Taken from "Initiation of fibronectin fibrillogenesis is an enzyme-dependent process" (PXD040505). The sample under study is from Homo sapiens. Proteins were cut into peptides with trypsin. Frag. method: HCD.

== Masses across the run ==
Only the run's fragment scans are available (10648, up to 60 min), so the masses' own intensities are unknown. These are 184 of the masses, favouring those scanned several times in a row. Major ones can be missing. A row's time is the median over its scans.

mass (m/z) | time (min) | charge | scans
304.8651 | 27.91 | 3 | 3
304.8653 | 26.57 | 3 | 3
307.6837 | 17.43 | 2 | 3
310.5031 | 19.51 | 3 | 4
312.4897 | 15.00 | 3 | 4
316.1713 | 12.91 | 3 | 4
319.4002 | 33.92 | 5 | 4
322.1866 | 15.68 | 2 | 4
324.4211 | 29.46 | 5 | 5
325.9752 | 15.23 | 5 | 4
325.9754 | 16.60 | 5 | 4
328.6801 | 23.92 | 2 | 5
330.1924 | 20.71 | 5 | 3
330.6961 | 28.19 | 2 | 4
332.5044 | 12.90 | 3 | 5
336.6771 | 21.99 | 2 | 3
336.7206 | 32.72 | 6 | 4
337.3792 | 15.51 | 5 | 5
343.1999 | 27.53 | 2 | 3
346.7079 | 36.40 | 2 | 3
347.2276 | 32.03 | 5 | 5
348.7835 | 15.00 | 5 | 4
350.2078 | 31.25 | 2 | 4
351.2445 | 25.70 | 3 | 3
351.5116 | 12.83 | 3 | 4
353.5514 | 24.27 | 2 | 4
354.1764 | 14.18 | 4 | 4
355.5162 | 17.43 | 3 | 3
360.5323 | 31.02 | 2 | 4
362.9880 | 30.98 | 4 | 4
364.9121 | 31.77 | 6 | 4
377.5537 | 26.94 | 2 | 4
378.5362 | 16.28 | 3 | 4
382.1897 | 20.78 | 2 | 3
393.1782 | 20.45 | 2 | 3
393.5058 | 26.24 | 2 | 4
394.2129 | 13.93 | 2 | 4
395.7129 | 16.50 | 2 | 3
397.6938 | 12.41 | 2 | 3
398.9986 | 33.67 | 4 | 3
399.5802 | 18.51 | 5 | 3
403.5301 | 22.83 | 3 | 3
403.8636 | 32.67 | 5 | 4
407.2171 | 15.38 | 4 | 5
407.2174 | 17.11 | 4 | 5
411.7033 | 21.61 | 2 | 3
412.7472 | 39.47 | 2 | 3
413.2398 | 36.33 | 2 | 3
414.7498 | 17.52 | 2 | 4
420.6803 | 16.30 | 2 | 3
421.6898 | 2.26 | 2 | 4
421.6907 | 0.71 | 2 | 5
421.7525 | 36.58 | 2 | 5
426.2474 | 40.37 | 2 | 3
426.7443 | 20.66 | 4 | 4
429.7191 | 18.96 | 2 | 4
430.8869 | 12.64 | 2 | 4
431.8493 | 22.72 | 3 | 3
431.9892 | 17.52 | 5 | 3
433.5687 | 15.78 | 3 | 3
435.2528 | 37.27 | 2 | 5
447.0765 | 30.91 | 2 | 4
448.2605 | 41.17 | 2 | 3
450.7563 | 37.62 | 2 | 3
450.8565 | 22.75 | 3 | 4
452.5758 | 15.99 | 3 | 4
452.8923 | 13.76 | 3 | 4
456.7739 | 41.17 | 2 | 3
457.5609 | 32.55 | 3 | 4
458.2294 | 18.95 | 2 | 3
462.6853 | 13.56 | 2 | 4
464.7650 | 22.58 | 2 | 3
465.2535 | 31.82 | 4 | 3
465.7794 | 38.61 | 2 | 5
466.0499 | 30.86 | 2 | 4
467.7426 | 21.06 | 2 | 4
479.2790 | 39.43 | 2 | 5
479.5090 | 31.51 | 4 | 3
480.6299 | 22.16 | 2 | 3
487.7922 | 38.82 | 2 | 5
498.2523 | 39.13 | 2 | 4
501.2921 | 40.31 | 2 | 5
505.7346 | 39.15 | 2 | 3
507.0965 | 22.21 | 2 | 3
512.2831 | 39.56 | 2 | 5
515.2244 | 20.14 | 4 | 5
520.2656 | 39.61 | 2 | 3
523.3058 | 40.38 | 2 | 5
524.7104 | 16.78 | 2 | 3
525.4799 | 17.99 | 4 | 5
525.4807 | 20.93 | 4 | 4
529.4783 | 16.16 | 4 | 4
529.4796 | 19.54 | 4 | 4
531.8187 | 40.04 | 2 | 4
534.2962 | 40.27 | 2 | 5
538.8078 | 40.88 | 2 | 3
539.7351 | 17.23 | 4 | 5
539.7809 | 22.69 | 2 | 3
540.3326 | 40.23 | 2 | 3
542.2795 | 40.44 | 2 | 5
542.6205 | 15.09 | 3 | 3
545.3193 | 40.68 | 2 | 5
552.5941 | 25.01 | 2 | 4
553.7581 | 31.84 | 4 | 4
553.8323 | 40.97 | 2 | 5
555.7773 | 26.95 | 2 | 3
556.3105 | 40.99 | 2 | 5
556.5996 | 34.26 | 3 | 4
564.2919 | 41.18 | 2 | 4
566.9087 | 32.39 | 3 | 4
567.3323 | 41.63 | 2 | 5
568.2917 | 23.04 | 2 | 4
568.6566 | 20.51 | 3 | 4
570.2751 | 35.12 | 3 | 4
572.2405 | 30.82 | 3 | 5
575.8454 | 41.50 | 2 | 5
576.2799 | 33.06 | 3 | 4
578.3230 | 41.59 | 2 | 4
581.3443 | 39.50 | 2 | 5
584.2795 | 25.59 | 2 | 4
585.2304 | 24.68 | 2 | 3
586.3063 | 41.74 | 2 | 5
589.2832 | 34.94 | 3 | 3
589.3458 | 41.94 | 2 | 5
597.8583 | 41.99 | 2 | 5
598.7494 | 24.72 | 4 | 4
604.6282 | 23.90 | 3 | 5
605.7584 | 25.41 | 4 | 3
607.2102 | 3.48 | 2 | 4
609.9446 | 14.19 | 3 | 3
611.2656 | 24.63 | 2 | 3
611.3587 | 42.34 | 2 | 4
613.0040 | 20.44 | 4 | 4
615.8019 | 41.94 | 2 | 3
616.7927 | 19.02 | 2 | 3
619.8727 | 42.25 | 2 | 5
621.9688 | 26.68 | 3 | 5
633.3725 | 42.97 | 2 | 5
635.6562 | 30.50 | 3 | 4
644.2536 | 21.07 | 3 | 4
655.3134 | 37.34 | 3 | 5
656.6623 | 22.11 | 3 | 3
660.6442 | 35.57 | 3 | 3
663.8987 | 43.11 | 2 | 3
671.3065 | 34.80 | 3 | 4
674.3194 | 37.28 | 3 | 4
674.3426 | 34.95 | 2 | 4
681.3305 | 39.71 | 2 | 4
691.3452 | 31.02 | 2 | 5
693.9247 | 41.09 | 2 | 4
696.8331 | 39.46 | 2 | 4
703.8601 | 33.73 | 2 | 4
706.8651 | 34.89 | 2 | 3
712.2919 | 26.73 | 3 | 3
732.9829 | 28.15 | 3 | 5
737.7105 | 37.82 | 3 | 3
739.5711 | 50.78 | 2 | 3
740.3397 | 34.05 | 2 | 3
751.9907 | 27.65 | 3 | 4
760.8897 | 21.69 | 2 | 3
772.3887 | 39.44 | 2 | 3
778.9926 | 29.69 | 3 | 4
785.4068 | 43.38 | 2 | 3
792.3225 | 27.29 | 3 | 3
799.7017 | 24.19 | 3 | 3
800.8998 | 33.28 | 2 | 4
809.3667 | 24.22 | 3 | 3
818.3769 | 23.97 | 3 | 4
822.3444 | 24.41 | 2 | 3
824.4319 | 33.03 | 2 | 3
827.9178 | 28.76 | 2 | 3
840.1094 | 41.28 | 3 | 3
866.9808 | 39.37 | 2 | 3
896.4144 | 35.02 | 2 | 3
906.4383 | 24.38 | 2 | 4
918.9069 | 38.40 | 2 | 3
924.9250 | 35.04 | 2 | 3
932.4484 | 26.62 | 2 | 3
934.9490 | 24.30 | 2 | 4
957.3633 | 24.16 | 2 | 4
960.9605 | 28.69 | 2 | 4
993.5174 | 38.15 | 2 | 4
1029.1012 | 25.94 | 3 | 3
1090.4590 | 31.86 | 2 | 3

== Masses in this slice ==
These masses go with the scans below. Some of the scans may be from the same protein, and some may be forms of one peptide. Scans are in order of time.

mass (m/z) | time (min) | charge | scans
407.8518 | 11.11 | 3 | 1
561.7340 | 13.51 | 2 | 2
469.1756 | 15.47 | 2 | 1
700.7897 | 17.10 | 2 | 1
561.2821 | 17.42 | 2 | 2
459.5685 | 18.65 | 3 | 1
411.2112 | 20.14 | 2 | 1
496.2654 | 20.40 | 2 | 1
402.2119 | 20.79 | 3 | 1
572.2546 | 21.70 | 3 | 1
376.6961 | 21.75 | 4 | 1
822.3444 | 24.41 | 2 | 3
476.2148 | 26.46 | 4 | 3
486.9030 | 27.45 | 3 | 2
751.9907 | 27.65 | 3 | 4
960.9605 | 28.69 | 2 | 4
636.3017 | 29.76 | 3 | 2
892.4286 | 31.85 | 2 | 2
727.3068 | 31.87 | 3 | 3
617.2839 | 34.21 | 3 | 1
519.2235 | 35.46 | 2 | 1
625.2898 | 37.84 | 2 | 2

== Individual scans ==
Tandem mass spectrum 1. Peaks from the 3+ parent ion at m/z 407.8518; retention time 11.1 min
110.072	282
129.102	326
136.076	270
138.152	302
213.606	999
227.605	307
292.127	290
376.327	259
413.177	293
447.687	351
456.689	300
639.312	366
Peak identities: 639.312 y6; 227.605 b3(2+); 292.127 b4(2+); 413.177 b7(2+); 456.689 b8(2+); 129.102 y1-18; 447.687 b8-18(2+); 110.072 imm(H); 136.076 imm(Y)
Top hit: RC(cam)HEGGQSYK 0.70

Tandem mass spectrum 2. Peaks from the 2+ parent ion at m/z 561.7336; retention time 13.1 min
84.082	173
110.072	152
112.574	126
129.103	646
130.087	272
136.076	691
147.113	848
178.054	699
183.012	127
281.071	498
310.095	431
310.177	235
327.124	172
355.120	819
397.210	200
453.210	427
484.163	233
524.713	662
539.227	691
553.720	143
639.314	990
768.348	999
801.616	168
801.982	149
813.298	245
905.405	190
Peak identities: 147.113 y1; 310.177 y2; 397.210 y3; 639.314 y6; 768.348 y7; 453.210 y8(2+); 355.120 b2; 484.163 b3; 813.298 b7; 129.103 y1-18; 130.087 y1-17; 327.124 a2; 84.082 imm(K-17); 110.072 imm(H); 136.076 imm(Y)
Top hit: (cam)-C(cam)HEGGQSYK 0.90

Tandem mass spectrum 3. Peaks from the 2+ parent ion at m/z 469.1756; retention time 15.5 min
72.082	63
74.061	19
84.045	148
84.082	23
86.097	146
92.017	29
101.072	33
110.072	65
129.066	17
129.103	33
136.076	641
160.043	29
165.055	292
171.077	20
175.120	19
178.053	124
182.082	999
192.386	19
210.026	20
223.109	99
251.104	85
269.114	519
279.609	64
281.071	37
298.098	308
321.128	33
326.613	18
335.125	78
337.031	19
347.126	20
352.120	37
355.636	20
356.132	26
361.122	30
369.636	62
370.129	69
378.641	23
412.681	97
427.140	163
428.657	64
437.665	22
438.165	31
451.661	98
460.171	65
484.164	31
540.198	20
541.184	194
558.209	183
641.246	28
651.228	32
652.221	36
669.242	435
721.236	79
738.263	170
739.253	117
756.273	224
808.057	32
Peak identities: 182.082 y1; 269.114 y2; 298.098 b2; 427.140 b3; 484.164 b4; 541.184 b5; 669.242 b6; 335.125 b6(2+); 756.273 b7; 378.641 b7(2+); 251.104 y2-18; 651.228 b6-18; 652.221 b6-17; 326.613 b6-17(2+); 738.263 b7-18; 739.253 b7-17; 369.636 b7-18(2+); 370.129 b7-17(2+); 641.246 a6; 460.171 precursor-18(2+); 84.045 imm(E-18); 101.072 imm(Q); 110.072 imm(H); 136.076 imm(Y)
Top hit: C(cam)HEGGQSY 0.99

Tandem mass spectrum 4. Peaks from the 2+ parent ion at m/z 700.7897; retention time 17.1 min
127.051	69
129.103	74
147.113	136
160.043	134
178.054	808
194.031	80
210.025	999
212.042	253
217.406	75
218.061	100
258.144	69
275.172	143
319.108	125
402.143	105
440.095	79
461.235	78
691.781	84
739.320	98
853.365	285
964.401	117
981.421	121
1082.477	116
Peak identities: 147.113 y1; 275.172 y2; 461.235 y4; 739.320 y6; 853.365 y7; 981.421 y8; 1082.477 y9; 218.061 b2; 319.108 b3; 129.103 y1-18; 258.144 y2-17; 964.401 y8-17; 402.143 b4-18; 691.781 precursor-18(2+)
Top hit: C(cam)GTTQNYDADQK 0.99

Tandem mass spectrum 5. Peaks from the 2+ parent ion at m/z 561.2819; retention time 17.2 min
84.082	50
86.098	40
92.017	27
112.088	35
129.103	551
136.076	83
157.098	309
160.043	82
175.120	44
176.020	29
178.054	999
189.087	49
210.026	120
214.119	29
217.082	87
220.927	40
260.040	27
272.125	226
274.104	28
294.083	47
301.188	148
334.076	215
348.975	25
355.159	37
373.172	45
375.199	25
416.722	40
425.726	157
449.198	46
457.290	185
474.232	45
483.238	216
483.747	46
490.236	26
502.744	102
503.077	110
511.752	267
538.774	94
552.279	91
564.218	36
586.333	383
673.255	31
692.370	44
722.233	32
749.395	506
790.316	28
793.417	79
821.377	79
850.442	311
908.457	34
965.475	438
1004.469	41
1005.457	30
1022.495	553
Peak identities: -
Top hit: no confident match

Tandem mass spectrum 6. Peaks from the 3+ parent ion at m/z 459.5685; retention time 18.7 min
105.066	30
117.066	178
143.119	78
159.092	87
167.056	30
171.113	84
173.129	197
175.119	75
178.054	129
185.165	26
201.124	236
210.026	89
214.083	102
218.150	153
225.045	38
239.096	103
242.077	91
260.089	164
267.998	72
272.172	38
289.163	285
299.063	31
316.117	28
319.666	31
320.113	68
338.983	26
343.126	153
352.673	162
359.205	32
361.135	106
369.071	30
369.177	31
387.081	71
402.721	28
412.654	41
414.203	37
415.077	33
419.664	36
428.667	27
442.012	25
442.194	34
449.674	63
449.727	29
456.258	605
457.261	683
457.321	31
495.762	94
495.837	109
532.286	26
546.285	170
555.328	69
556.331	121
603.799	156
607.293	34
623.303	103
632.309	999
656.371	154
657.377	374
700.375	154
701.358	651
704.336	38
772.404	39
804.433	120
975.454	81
Peak identities: 175.119 y1; 289.163 y2; 532.286 y4; 359.205 y5(2+); 804.433 y6; 402.721 y6(2+); 495.762 y7(2+); 546.285 y8(2+); 603.799 y9(2+); 632.309 y10(2+); 171.113 b2; 700.375 y5-17; 623.303 y10-18(2+); 369.177 b4-18; 414.203 b7-18(2+); 143.119 a2; 159.092 imm(W)
Top hit: IGDTWSK(cam)KDNR 0.70

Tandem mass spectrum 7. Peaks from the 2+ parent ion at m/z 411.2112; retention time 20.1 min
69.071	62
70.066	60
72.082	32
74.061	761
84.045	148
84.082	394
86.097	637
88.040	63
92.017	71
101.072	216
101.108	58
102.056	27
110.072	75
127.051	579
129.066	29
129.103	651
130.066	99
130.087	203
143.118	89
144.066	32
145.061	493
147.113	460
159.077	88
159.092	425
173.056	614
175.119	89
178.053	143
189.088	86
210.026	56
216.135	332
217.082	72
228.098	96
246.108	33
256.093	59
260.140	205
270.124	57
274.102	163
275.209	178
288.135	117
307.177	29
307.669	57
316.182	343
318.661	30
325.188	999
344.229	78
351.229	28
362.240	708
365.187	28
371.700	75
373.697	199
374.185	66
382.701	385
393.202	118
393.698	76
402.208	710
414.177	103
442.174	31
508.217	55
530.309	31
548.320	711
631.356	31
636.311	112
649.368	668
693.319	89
Peak identities: 147.113 y1; 275.209 y2; 362.240 y3; 548.320 y4; 649.368 y5; 325.188 y5(2+); 382.701 y6(2+); 173.056 b2; 274.102 b3; 129.103 y1-18; 130.087 y1-17; 344.229 y3-18; 530.309 y4-18; 631.356 y5-18; 316.182 y5-18(2+); 373.697 y6-18(2+); 374.185 y6-17(2+); 256.093 b3-18; 442.174 b4-18; 145.061 a2; 246.108 a3; 402.208 precursor-18(2+); 189.088 internal-DT-28; 216.135 internal-SK; 217.082 internal-DT; 260.140 internal-TW-28; 270.124 internal-TW-18; 288.135 internal-TW; 74.061 imm(T); 84.082 imm(K-17); 88.040 imm(D); 101.108 imm(K); 159.092 imm(W)
Top hit: GDTWSKK 0.99

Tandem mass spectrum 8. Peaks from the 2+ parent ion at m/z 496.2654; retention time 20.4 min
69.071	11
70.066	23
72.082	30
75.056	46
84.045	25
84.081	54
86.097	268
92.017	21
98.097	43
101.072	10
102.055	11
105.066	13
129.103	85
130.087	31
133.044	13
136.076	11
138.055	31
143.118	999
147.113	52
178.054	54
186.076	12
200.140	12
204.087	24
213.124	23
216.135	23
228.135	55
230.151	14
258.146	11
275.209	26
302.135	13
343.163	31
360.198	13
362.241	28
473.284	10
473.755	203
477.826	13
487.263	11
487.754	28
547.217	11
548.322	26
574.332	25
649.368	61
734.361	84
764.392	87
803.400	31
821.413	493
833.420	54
Relative to scan 7, the neutral mass is about 170.11 Da heavier. Shared peaks include scan 7's y1, y2, y3, y4 and y5. Shifted by that mass: that scan's b2 to 343.163 (b3 here).
Peak identities: 147.113 y1; 275.209 y2; 362.241 y3; 548.322 y4; 649.368 y5; 764.392 y6; 821.413 y7; 228.135 b2; 343.163 b3; 129.103 y1-18; 130.087 y1-17; 803.400 y7-18; 143.118 a1; 200.140 a2; 487.263 precursor-18(2+); 487.754 precursor-17(2+); 216.135 internal-SK; 84.081 imm(K-17); 86.097 imm(L/I)
Top hit: (cam)-IGDTWSKK 0.80

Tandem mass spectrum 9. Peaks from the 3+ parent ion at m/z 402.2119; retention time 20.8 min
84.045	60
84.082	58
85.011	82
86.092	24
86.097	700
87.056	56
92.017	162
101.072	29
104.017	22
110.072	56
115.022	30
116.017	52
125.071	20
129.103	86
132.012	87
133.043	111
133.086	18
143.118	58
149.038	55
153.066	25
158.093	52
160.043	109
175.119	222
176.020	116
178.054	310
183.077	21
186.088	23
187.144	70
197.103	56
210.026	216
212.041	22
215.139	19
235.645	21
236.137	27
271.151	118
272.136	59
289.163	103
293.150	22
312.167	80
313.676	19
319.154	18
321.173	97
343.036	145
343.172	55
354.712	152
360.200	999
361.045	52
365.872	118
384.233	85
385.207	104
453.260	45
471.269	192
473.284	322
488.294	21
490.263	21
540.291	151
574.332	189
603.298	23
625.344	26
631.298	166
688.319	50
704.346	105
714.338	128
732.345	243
Peak identities: 175.119 y1; 289.163 y2; 360.200 y3; 473.284 y4; 574.332 y5; 312.167 y8(3+); 271.151 b2; 384.233 b3; 471.269 b4; 236.137 b4(2+); 631.298 b5; 732.345 b6; 158.093 y1-17; 272.136 y2-17; 343.172 y3-17; 453.260 b4-18; 714.338 b6-18; 87.056 a1; 186.088 internal-AN; 187.144 internal-TI-28; 215.139 internal-TI; 86.097 imm(L/I); 133.043 imm(C(cam))
Top hit: (cam)-GRISC(cam)TIANR 0.70

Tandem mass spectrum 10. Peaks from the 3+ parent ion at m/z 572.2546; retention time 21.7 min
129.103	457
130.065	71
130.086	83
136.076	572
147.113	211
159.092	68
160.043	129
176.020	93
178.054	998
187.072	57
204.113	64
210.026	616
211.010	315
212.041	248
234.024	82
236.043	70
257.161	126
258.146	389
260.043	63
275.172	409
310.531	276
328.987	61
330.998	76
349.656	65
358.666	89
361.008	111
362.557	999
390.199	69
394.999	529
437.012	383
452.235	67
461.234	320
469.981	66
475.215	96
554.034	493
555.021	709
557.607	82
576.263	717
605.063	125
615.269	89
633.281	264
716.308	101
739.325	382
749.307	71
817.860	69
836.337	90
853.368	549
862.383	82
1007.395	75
Compared with scan 4, the neutral mass is about 314.18 Da heavier. Shared peaks include scan 4's y1, y2, y4, y6 and y7. Moved by the same mass: that scan's b3 to 633.281 (b5 here).
Peak identities: 147.113 y1; 275.172 y2; 390.199 y3; 461.234 y4; 576.263 y5; 739.325 y6; 853.368 y7; 475.215 b3; 633.281 b5; 862.383 b7; 129.103 y1-18; 130.086 y1-17; 257.161 y2-18; 258.146 y2-17; 836.337 y7-17; 615.269 b5-18; 358.666 b6-18(2+); 136.076 imm(Y); 159.092 imm(W)
Top hit: KWC(cam)GTTQNYDADQK 0.99

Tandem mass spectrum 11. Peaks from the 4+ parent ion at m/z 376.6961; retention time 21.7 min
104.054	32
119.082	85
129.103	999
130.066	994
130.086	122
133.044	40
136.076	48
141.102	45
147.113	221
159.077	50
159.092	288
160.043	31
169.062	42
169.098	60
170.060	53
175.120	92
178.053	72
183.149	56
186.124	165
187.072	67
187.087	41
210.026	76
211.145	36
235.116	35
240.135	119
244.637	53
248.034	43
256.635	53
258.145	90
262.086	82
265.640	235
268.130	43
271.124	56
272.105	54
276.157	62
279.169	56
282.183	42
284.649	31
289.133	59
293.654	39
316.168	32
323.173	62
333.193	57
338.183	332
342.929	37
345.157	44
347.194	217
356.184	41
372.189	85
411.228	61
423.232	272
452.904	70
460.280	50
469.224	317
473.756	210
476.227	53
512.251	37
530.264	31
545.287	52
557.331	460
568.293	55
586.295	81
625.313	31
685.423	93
Peak identities: 147.113 y1; 276.157 y2; 347.194 y3; 460.280 y4; 557.331 y5; 279.169 y5(2+); 685.423 y6; 423.232 y7(2+); 473.756 y8(2+); 186.124 b2; 372.189 b4; 129.103 y1-18; 130.086 y1-17; 258.145 y2-18; 169.098 b2-17; 271.124 b5-17(2+); 159.077 internal-GE-28; 169.062 internal-GE-18; 183.149 internal-PI-28; 187.072 internal-GE; 211.145 internal-PI; 262.086 internal-TC(cam); 282.183 internal-PIA; 289.133 internal-C(cam)K; 411.228 internal-PIAE; 133.044 imm(C(cam)); 159.092 imm(W)
Top hit: GKGEWTC(cam)KPIAEK 0.99

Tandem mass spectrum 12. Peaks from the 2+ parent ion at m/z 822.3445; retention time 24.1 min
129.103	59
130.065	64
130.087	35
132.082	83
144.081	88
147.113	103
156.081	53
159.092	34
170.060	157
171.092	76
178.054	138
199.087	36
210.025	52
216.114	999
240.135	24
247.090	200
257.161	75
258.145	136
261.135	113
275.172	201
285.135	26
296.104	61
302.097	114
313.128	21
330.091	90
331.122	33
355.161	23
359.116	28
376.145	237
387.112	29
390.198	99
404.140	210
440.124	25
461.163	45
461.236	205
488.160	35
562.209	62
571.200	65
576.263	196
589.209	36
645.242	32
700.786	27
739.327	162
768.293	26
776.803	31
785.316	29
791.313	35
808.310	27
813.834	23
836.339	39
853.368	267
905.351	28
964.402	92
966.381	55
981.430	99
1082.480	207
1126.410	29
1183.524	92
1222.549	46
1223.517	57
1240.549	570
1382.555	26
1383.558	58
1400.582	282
Peak identities: 147.113 y1; 275.172 y2; 390.198 y3; 461.236 y4; 576.263 y5; 739.327 y6; 853.368 y7; 981.430 y8; 1082.480 y9; 1183.524 y10; 1240.549 y11; 1400.582 y12; 700.786 y12(2+); 404.140 b2; 461.163 b3; 562.209 b4; 791.313 b6; 905.351 b7; 129.103 y1-18; 130.087 y1-17; 257.161 y2-18; 258.145 y2-17; 836.339 y7-17; 964.402 y8-17; 1222.549 y11-18; 1223.517 y11-17; 1382.555 y12-18; 1383.558 y12-17; 645.242 b5-18; 216.114 a1; 376.145 a2; 813.834 precursor-17(2+); 302.097 internal-DAD; 159.092 imm(W)
Top hit: (cam)-WC(cam)GTTQNYDADQK 0.30

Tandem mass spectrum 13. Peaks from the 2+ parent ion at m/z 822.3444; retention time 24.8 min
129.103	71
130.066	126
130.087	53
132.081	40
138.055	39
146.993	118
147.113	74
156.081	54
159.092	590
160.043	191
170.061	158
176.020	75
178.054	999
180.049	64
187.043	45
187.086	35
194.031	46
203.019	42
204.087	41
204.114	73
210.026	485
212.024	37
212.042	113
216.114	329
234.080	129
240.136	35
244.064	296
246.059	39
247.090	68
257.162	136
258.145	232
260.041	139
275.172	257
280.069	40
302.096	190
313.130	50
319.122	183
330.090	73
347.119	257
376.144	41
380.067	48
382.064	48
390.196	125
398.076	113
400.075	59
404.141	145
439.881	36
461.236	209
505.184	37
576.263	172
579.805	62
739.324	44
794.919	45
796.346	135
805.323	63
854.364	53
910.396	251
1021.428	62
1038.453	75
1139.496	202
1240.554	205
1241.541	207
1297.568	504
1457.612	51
Peak identities: 147.113 y1; 275.172 y2; 390.196 y3; 461.236 y4; 796.346 y6; 910.396 y7; 1038.453 y8; 1139.496 y9; 1240.554 y10; 1297.568 y11; 1457.612 y12; 347.119 b2; 404.141 b3; 505.184 b4; 129.103 y1-18; 130.087 y1-17; 257.162 y2-18; 258.145 y2-17; 1021.428 y8-17; 319.122 a2; 376.144 a3; 159.092 imm(W)
Top hit: WC(cam)GTTQNYD(cam)ADQK 0.30

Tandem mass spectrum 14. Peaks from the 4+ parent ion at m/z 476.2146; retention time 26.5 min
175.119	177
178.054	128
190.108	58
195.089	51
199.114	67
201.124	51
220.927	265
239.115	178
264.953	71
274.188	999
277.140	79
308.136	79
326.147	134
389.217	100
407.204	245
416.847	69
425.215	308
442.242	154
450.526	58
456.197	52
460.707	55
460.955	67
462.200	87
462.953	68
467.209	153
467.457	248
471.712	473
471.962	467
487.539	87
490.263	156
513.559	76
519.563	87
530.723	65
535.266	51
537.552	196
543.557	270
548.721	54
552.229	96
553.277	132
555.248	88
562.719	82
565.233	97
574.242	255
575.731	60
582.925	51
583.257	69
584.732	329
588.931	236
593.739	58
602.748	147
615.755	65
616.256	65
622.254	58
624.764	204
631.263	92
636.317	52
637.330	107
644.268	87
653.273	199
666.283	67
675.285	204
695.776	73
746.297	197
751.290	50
Peak identities: -
Top hit: none found

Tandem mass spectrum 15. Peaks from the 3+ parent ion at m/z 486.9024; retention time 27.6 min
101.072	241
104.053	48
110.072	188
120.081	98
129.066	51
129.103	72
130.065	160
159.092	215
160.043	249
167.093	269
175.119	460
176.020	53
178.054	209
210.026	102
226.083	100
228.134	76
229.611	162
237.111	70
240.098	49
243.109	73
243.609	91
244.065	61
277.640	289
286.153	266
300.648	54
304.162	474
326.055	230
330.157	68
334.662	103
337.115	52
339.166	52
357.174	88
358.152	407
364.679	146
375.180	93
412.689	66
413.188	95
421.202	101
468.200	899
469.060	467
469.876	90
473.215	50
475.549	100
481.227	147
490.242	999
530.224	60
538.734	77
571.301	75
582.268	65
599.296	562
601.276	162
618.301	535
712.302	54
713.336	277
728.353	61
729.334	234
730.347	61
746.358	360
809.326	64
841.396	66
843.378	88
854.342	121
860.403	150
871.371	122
Peak identities: 175.119 y1; 304.162 y2; 490.242 y3; 618.301 y4; 746.358 y5; 860.403 y6; 358.152 b2; 243.609 b3(2+); 599.296 b4; 713.336 b5; 357.174 b5(2+); 841.396 b6; 421.202 b6(2+); 286.153 y2-18; 473.215 y3-17; 237.111 y3-17(2+); 601.276 y4-17; 300.648 y4-18(2+); 728.353 y5-18; 729.334 y5-17; 364.679 y5-18(2+); 843.378 y6-17; 468.200 b3-18; 582.268 b4-17; 412.689 b6-17(2+); 167.093 a1; 330.157 a2; 571.301 a4; 481.227 precursor-17(3+); 228.134 internal-IN; 243.109 internal-NQ; 101.072 imm(Q); 110.072 imm(H); 159.092 imm(W)
Top hit: H(cam)YQINQQWER 0.50; (cam)-HYQINQQWER 0.20

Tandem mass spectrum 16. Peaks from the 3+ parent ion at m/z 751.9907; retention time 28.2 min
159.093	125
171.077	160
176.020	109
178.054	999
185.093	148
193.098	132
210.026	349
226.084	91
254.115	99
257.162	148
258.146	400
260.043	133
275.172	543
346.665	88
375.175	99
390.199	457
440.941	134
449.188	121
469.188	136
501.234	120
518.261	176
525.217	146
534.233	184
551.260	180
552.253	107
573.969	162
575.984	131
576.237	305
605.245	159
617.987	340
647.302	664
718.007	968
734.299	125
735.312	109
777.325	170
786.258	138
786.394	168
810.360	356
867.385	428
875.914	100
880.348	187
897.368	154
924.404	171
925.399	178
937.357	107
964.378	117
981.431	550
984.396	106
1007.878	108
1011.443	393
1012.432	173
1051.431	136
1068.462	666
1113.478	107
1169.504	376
Peak identities: -
Top hit: unknown

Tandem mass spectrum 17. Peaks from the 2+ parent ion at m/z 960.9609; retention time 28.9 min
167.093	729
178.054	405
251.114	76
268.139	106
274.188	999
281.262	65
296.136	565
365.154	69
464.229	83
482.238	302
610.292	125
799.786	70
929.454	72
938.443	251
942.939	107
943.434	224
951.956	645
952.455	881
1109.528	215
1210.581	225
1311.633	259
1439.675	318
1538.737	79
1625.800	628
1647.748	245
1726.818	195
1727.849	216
Peak identities: 274.188 y2; 1109.528 y11; 1210.581 y12; 1311.633 y13; 1439.675 y14; 1538.737 y15; 1625.800 y16; 1726.818 y17; 296.136 b2; 482.238 b4; 610.292 b5; 1647.748 b16; 365.154 b3-18; 464.229 b4-18; 167.093 a1; 268.139 a2; 951.956 precursor-18(2+); 952.455 precursor-17(2+)
Top hit: H(cam)TSVQTTSSGSGPFTDVR 0.30; (cam)-HTSVQTTSSGSGPFTDVR 0.10

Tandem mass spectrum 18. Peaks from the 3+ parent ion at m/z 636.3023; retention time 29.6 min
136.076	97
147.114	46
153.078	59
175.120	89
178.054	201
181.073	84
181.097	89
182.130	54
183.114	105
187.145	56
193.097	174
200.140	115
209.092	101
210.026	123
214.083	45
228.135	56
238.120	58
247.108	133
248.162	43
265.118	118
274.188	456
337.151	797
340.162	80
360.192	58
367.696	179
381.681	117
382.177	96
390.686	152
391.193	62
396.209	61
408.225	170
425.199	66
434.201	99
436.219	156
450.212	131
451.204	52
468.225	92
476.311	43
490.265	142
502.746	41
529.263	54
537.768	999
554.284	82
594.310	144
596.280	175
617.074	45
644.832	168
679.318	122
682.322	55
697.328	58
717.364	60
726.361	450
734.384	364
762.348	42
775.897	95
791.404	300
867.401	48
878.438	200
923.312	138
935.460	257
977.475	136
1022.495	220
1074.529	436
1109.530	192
Peak identities: 175.120 y1; 274.188 y2; 490.265 y4; 734.384 y6; 367.696 y6(2+); 791.404 y7; 396.209 y7(2+); 878.438 y8; 935.460 y9; 1022.495 y10; 1109.530 y11; 181.073 b1; 468.225 b4; 596.280 b5; 697.328 b6; 717.364 y6-17; 502.746 y10-18(2+); 450.212 b4-18; 679.318 b6-18; 340.162 b6-18(2+); 390.686 b7-18(2+); 867.401 b8-18; 434.201 b8-18(2+); 153.078 a1
Top hit: (carb)-HTSVQTTSSGSGPFTDVR 0.85

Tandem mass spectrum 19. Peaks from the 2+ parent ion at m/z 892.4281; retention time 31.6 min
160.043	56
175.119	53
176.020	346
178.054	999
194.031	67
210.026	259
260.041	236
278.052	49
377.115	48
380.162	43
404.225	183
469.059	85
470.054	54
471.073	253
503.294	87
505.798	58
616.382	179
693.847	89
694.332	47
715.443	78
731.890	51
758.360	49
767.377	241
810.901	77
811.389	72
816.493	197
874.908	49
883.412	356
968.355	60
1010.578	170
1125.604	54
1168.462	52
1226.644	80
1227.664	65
Peak identities: 175.119 y1; 404.225 y3; 503.294 y4; 616.382 y5; 715.443 y6; 816.493 y7; 1010.578 y8; 505.798 y8(2+); 1125.604 y9; 1226.644 y10; 693.847 y11(2+); 767.377 y12(2+); 810.901 y13(2+); 968.355 b7; 1168.462 b9; 758.360 y12-18(2+); 380.162 b3-18; 883.412 precursor-18(2+); 377.115 internal-C(cam)TD
Top hit: YSFC(cam)TDH(cam)TVLVQTR 0.75

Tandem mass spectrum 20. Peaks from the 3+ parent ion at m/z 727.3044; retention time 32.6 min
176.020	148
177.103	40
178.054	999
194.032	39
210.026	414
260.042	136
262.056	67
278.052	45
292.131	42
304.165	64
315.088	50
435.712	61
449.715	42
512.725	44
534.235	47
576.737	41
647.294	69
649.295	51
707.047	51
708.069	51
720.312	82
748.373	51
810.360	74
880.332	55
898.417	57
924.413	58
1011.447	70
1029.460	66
Peak identities: 647.294 y5; 810.360 y6; 924.413 y7; 1011.447 y8; 534.235 b5; 720.312 b6; 880.332 b7
Top hit: Q(-nh3)DGHLWC(cam)STTSNYEQDQK 0.30

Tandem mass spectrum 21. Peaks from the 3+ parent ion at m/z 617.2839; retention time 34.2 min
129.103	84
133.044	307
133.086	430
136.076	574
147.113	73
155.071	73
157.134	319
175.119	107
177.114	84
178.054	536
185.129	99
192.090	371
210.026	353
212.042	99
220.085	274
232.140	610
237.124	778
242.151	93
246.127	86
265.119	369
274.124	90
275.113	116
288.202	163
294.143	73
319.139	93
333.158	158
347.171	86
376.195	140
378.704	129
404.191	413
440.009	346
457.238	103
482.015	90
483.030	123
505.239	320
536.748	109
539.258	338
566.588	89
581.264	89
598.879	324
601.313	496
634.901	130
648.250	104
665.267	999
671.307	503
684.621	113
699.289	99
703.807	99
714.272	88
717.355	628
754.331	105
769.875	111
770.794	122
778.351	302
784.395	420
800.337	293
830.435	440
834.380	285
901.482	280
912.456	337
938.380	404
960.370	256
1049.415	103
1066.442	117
Peak identities: 175.119 y1; 232.140 y2; 347.171 y3; 404.191 y4; 505.239 y5; 665.267 y6; 778.351 y7; 938.380 y8; 1066.442 y9; 671.307 b6; 784.395 b7; 912.456 b8; 536.748 b9(2+); 648.250 y6-17; 1049.415 y9-17; 581.264 y10-18(2+); 133.044 imm(C(cam))
Top hit: DNRGN(deam)LLQC(cam)IC(cam)TGN(deam)GR 0.50; DN(deam)RGNLLQC(cam)IC(cam)TGN(deam)GR 0.45

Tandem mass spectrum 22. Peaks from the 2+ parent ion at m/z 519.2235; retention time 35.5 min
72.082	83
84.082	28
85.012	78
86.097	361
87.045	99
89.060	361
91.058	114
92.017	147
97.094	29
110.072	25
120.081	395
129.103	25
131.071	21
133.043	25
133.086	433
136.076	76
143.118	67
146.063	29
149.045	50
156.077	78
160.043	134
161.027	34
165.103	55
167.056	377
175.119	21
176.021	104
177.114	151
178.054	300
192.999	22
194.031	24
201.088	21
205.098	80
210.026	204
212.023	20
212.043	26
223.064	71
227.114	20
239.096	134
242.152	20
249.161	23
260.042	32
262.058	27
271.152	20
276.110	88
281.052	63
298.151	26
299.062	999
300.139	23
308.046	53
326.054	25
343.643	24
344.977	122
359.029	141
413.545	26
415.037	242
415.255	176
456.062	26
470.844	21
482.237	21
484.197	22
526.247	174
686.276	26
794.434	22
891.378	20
Peak identities: 156.077 y1; 227.114 y2; 298.151 y3; 526.247 y5; 686.276 y6; 343.643 y6(2+); 205.098 b2; 110.072 imm(H); 120.081 imm(F); 133.043 imm(C(cam))
Top hit: FGFC(cam)PMAAH 0.80

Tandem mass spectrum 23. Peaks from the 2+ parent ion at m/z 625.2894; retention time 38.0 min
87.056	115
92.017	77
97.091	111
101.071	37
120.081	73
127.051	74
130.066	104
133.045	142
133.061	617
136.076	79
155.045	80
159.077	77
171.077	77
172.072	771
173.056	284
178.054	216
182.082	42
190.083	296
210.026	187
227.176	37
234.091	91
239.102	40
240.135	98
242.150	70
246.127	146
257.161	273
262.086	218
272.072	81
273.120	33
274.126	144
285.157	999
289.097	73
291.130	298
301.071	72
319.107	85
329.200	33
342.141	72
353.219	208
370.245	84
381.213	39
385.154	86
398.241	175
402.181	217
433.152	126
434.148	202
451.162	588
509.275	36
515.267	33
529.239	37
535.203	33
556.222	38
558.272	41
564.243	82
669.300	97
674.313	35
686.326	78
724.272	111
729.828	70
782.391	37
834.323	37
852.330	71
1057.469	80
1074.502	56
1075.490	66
Peak identities: 133.061 y1; 190.083 y2; 291.130 y3; 451.162 y4; 564.243 y5; 724.272 y6; 852.330 y7; 172.072 b2; 285.157 b3; 398.241 b4; 686.326 b6; 173.056 y2-17; 273.120 y3-18; 433.152 y4-18; 834.323 y7-18; 155.045 b2-17; 381.213 b4-17; 509.275 b5-17; 669.300 b6-17; 782.391 b7-17; 257.161 a3; 370.245 a4; 159.077 internal-TG; 227.176 internal-LL; 234.091 internal-C(cam)T-28; 242.150 internal-LQ; 262.086 internal-C(cam)T; 289.097 internal-QC(cam); 319.107 internal-C(cam)TG; 402.181 internal-LQC(cam); 515.267 internal-LLQC(cam); 535.203 internal-C(cam)IC(cam)T; 87.056 imm(N); 101.071 imm(Q); 133.045 imm(C(cam))
Top hit: GNLLQC(cam)IC(cam)TGN 0.99

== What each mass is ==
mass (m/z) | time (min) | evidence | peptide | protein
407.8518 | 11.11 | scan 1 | RC(cam)HEGGQSYK (uncertain) | FN1, if the peptide is right
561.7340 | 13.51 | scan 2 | (cam)-C(cam)HEGGQSYK | FN1
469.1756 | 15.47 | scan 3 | C(cam)HEGGQSY | FN1
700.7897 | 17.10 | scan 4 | C(cam)GTTQNYDADQK | FN1
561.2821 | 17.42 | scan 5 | unknown | -
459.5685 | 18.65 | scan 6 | IGDTWSK(cam)KDNR (uncertain) | FN1, if the peptide is right
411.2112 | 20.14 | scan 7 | GDTWSKK | FN1
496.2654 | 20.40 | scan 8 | (cam)-IGDTWSKK (uncertain) | FN1, if the peptide is right
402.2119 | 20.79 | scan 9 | (cam)-GRISC(cam)TIANR (uncertain) | FN1, if the peptide is right
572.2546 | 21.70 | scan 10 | KWC(cam)GTTQNYDADQK | FN1
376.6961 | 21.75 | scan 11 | GKGEWTC(cam)KPIAEK | FN1
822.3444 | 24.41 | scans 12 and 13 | (cam)-WC(cam)GTTQNYDADQK (only a guess) | FN1, if the peptide is right
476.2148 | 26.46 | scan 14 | unknown | -
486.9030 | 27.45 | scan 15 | H(cam)YQINQQWER (uncertain) | FN1, if the peptide is right
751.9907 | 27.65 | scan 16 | unknown | -
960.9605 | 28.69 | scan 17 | H(cam)TSVQTTSSGSGPFTDVR (only a guess) | FN1, if the peptide is right
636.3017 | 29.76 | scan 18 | (carb)-HTSVQTTSSGSGPFTDVR | FN1
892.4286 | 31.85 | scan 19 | YSFC(cam)TDH(cam)TVLVQTR (uncertain) | FN1, if the peptide is right
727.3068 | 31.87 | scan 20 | Q(-nh3)DGHLWC(cam)STTSNYEQDQK (only a guess) | FN1, if the peptide is right
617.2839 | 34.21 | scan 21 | DNRGN(deam)LLQC(cam)IC(cam)TGN(deam)GR (site uncertain) | FN1
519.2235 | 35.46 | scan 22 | FGFC(cam)PMAAH (uncertain) | FN1, if the peptide is right
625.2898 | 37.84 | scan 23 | GNLLQC(cam)IC(cam)TGN | FN1

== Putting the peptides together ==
- Scans 2, 3, 4, 7, 10, 11, 18, 21 and 23: 9 peptides of Fibronectin (FN1, P02751). These scans cover residues 141-149, 173-185, 243-265, 273-290 and 444-457 of its 2477 residues. Scans 1, 6, 8, 9, 12, 13, 15, 17, 19, 20 and 22 may belong here too.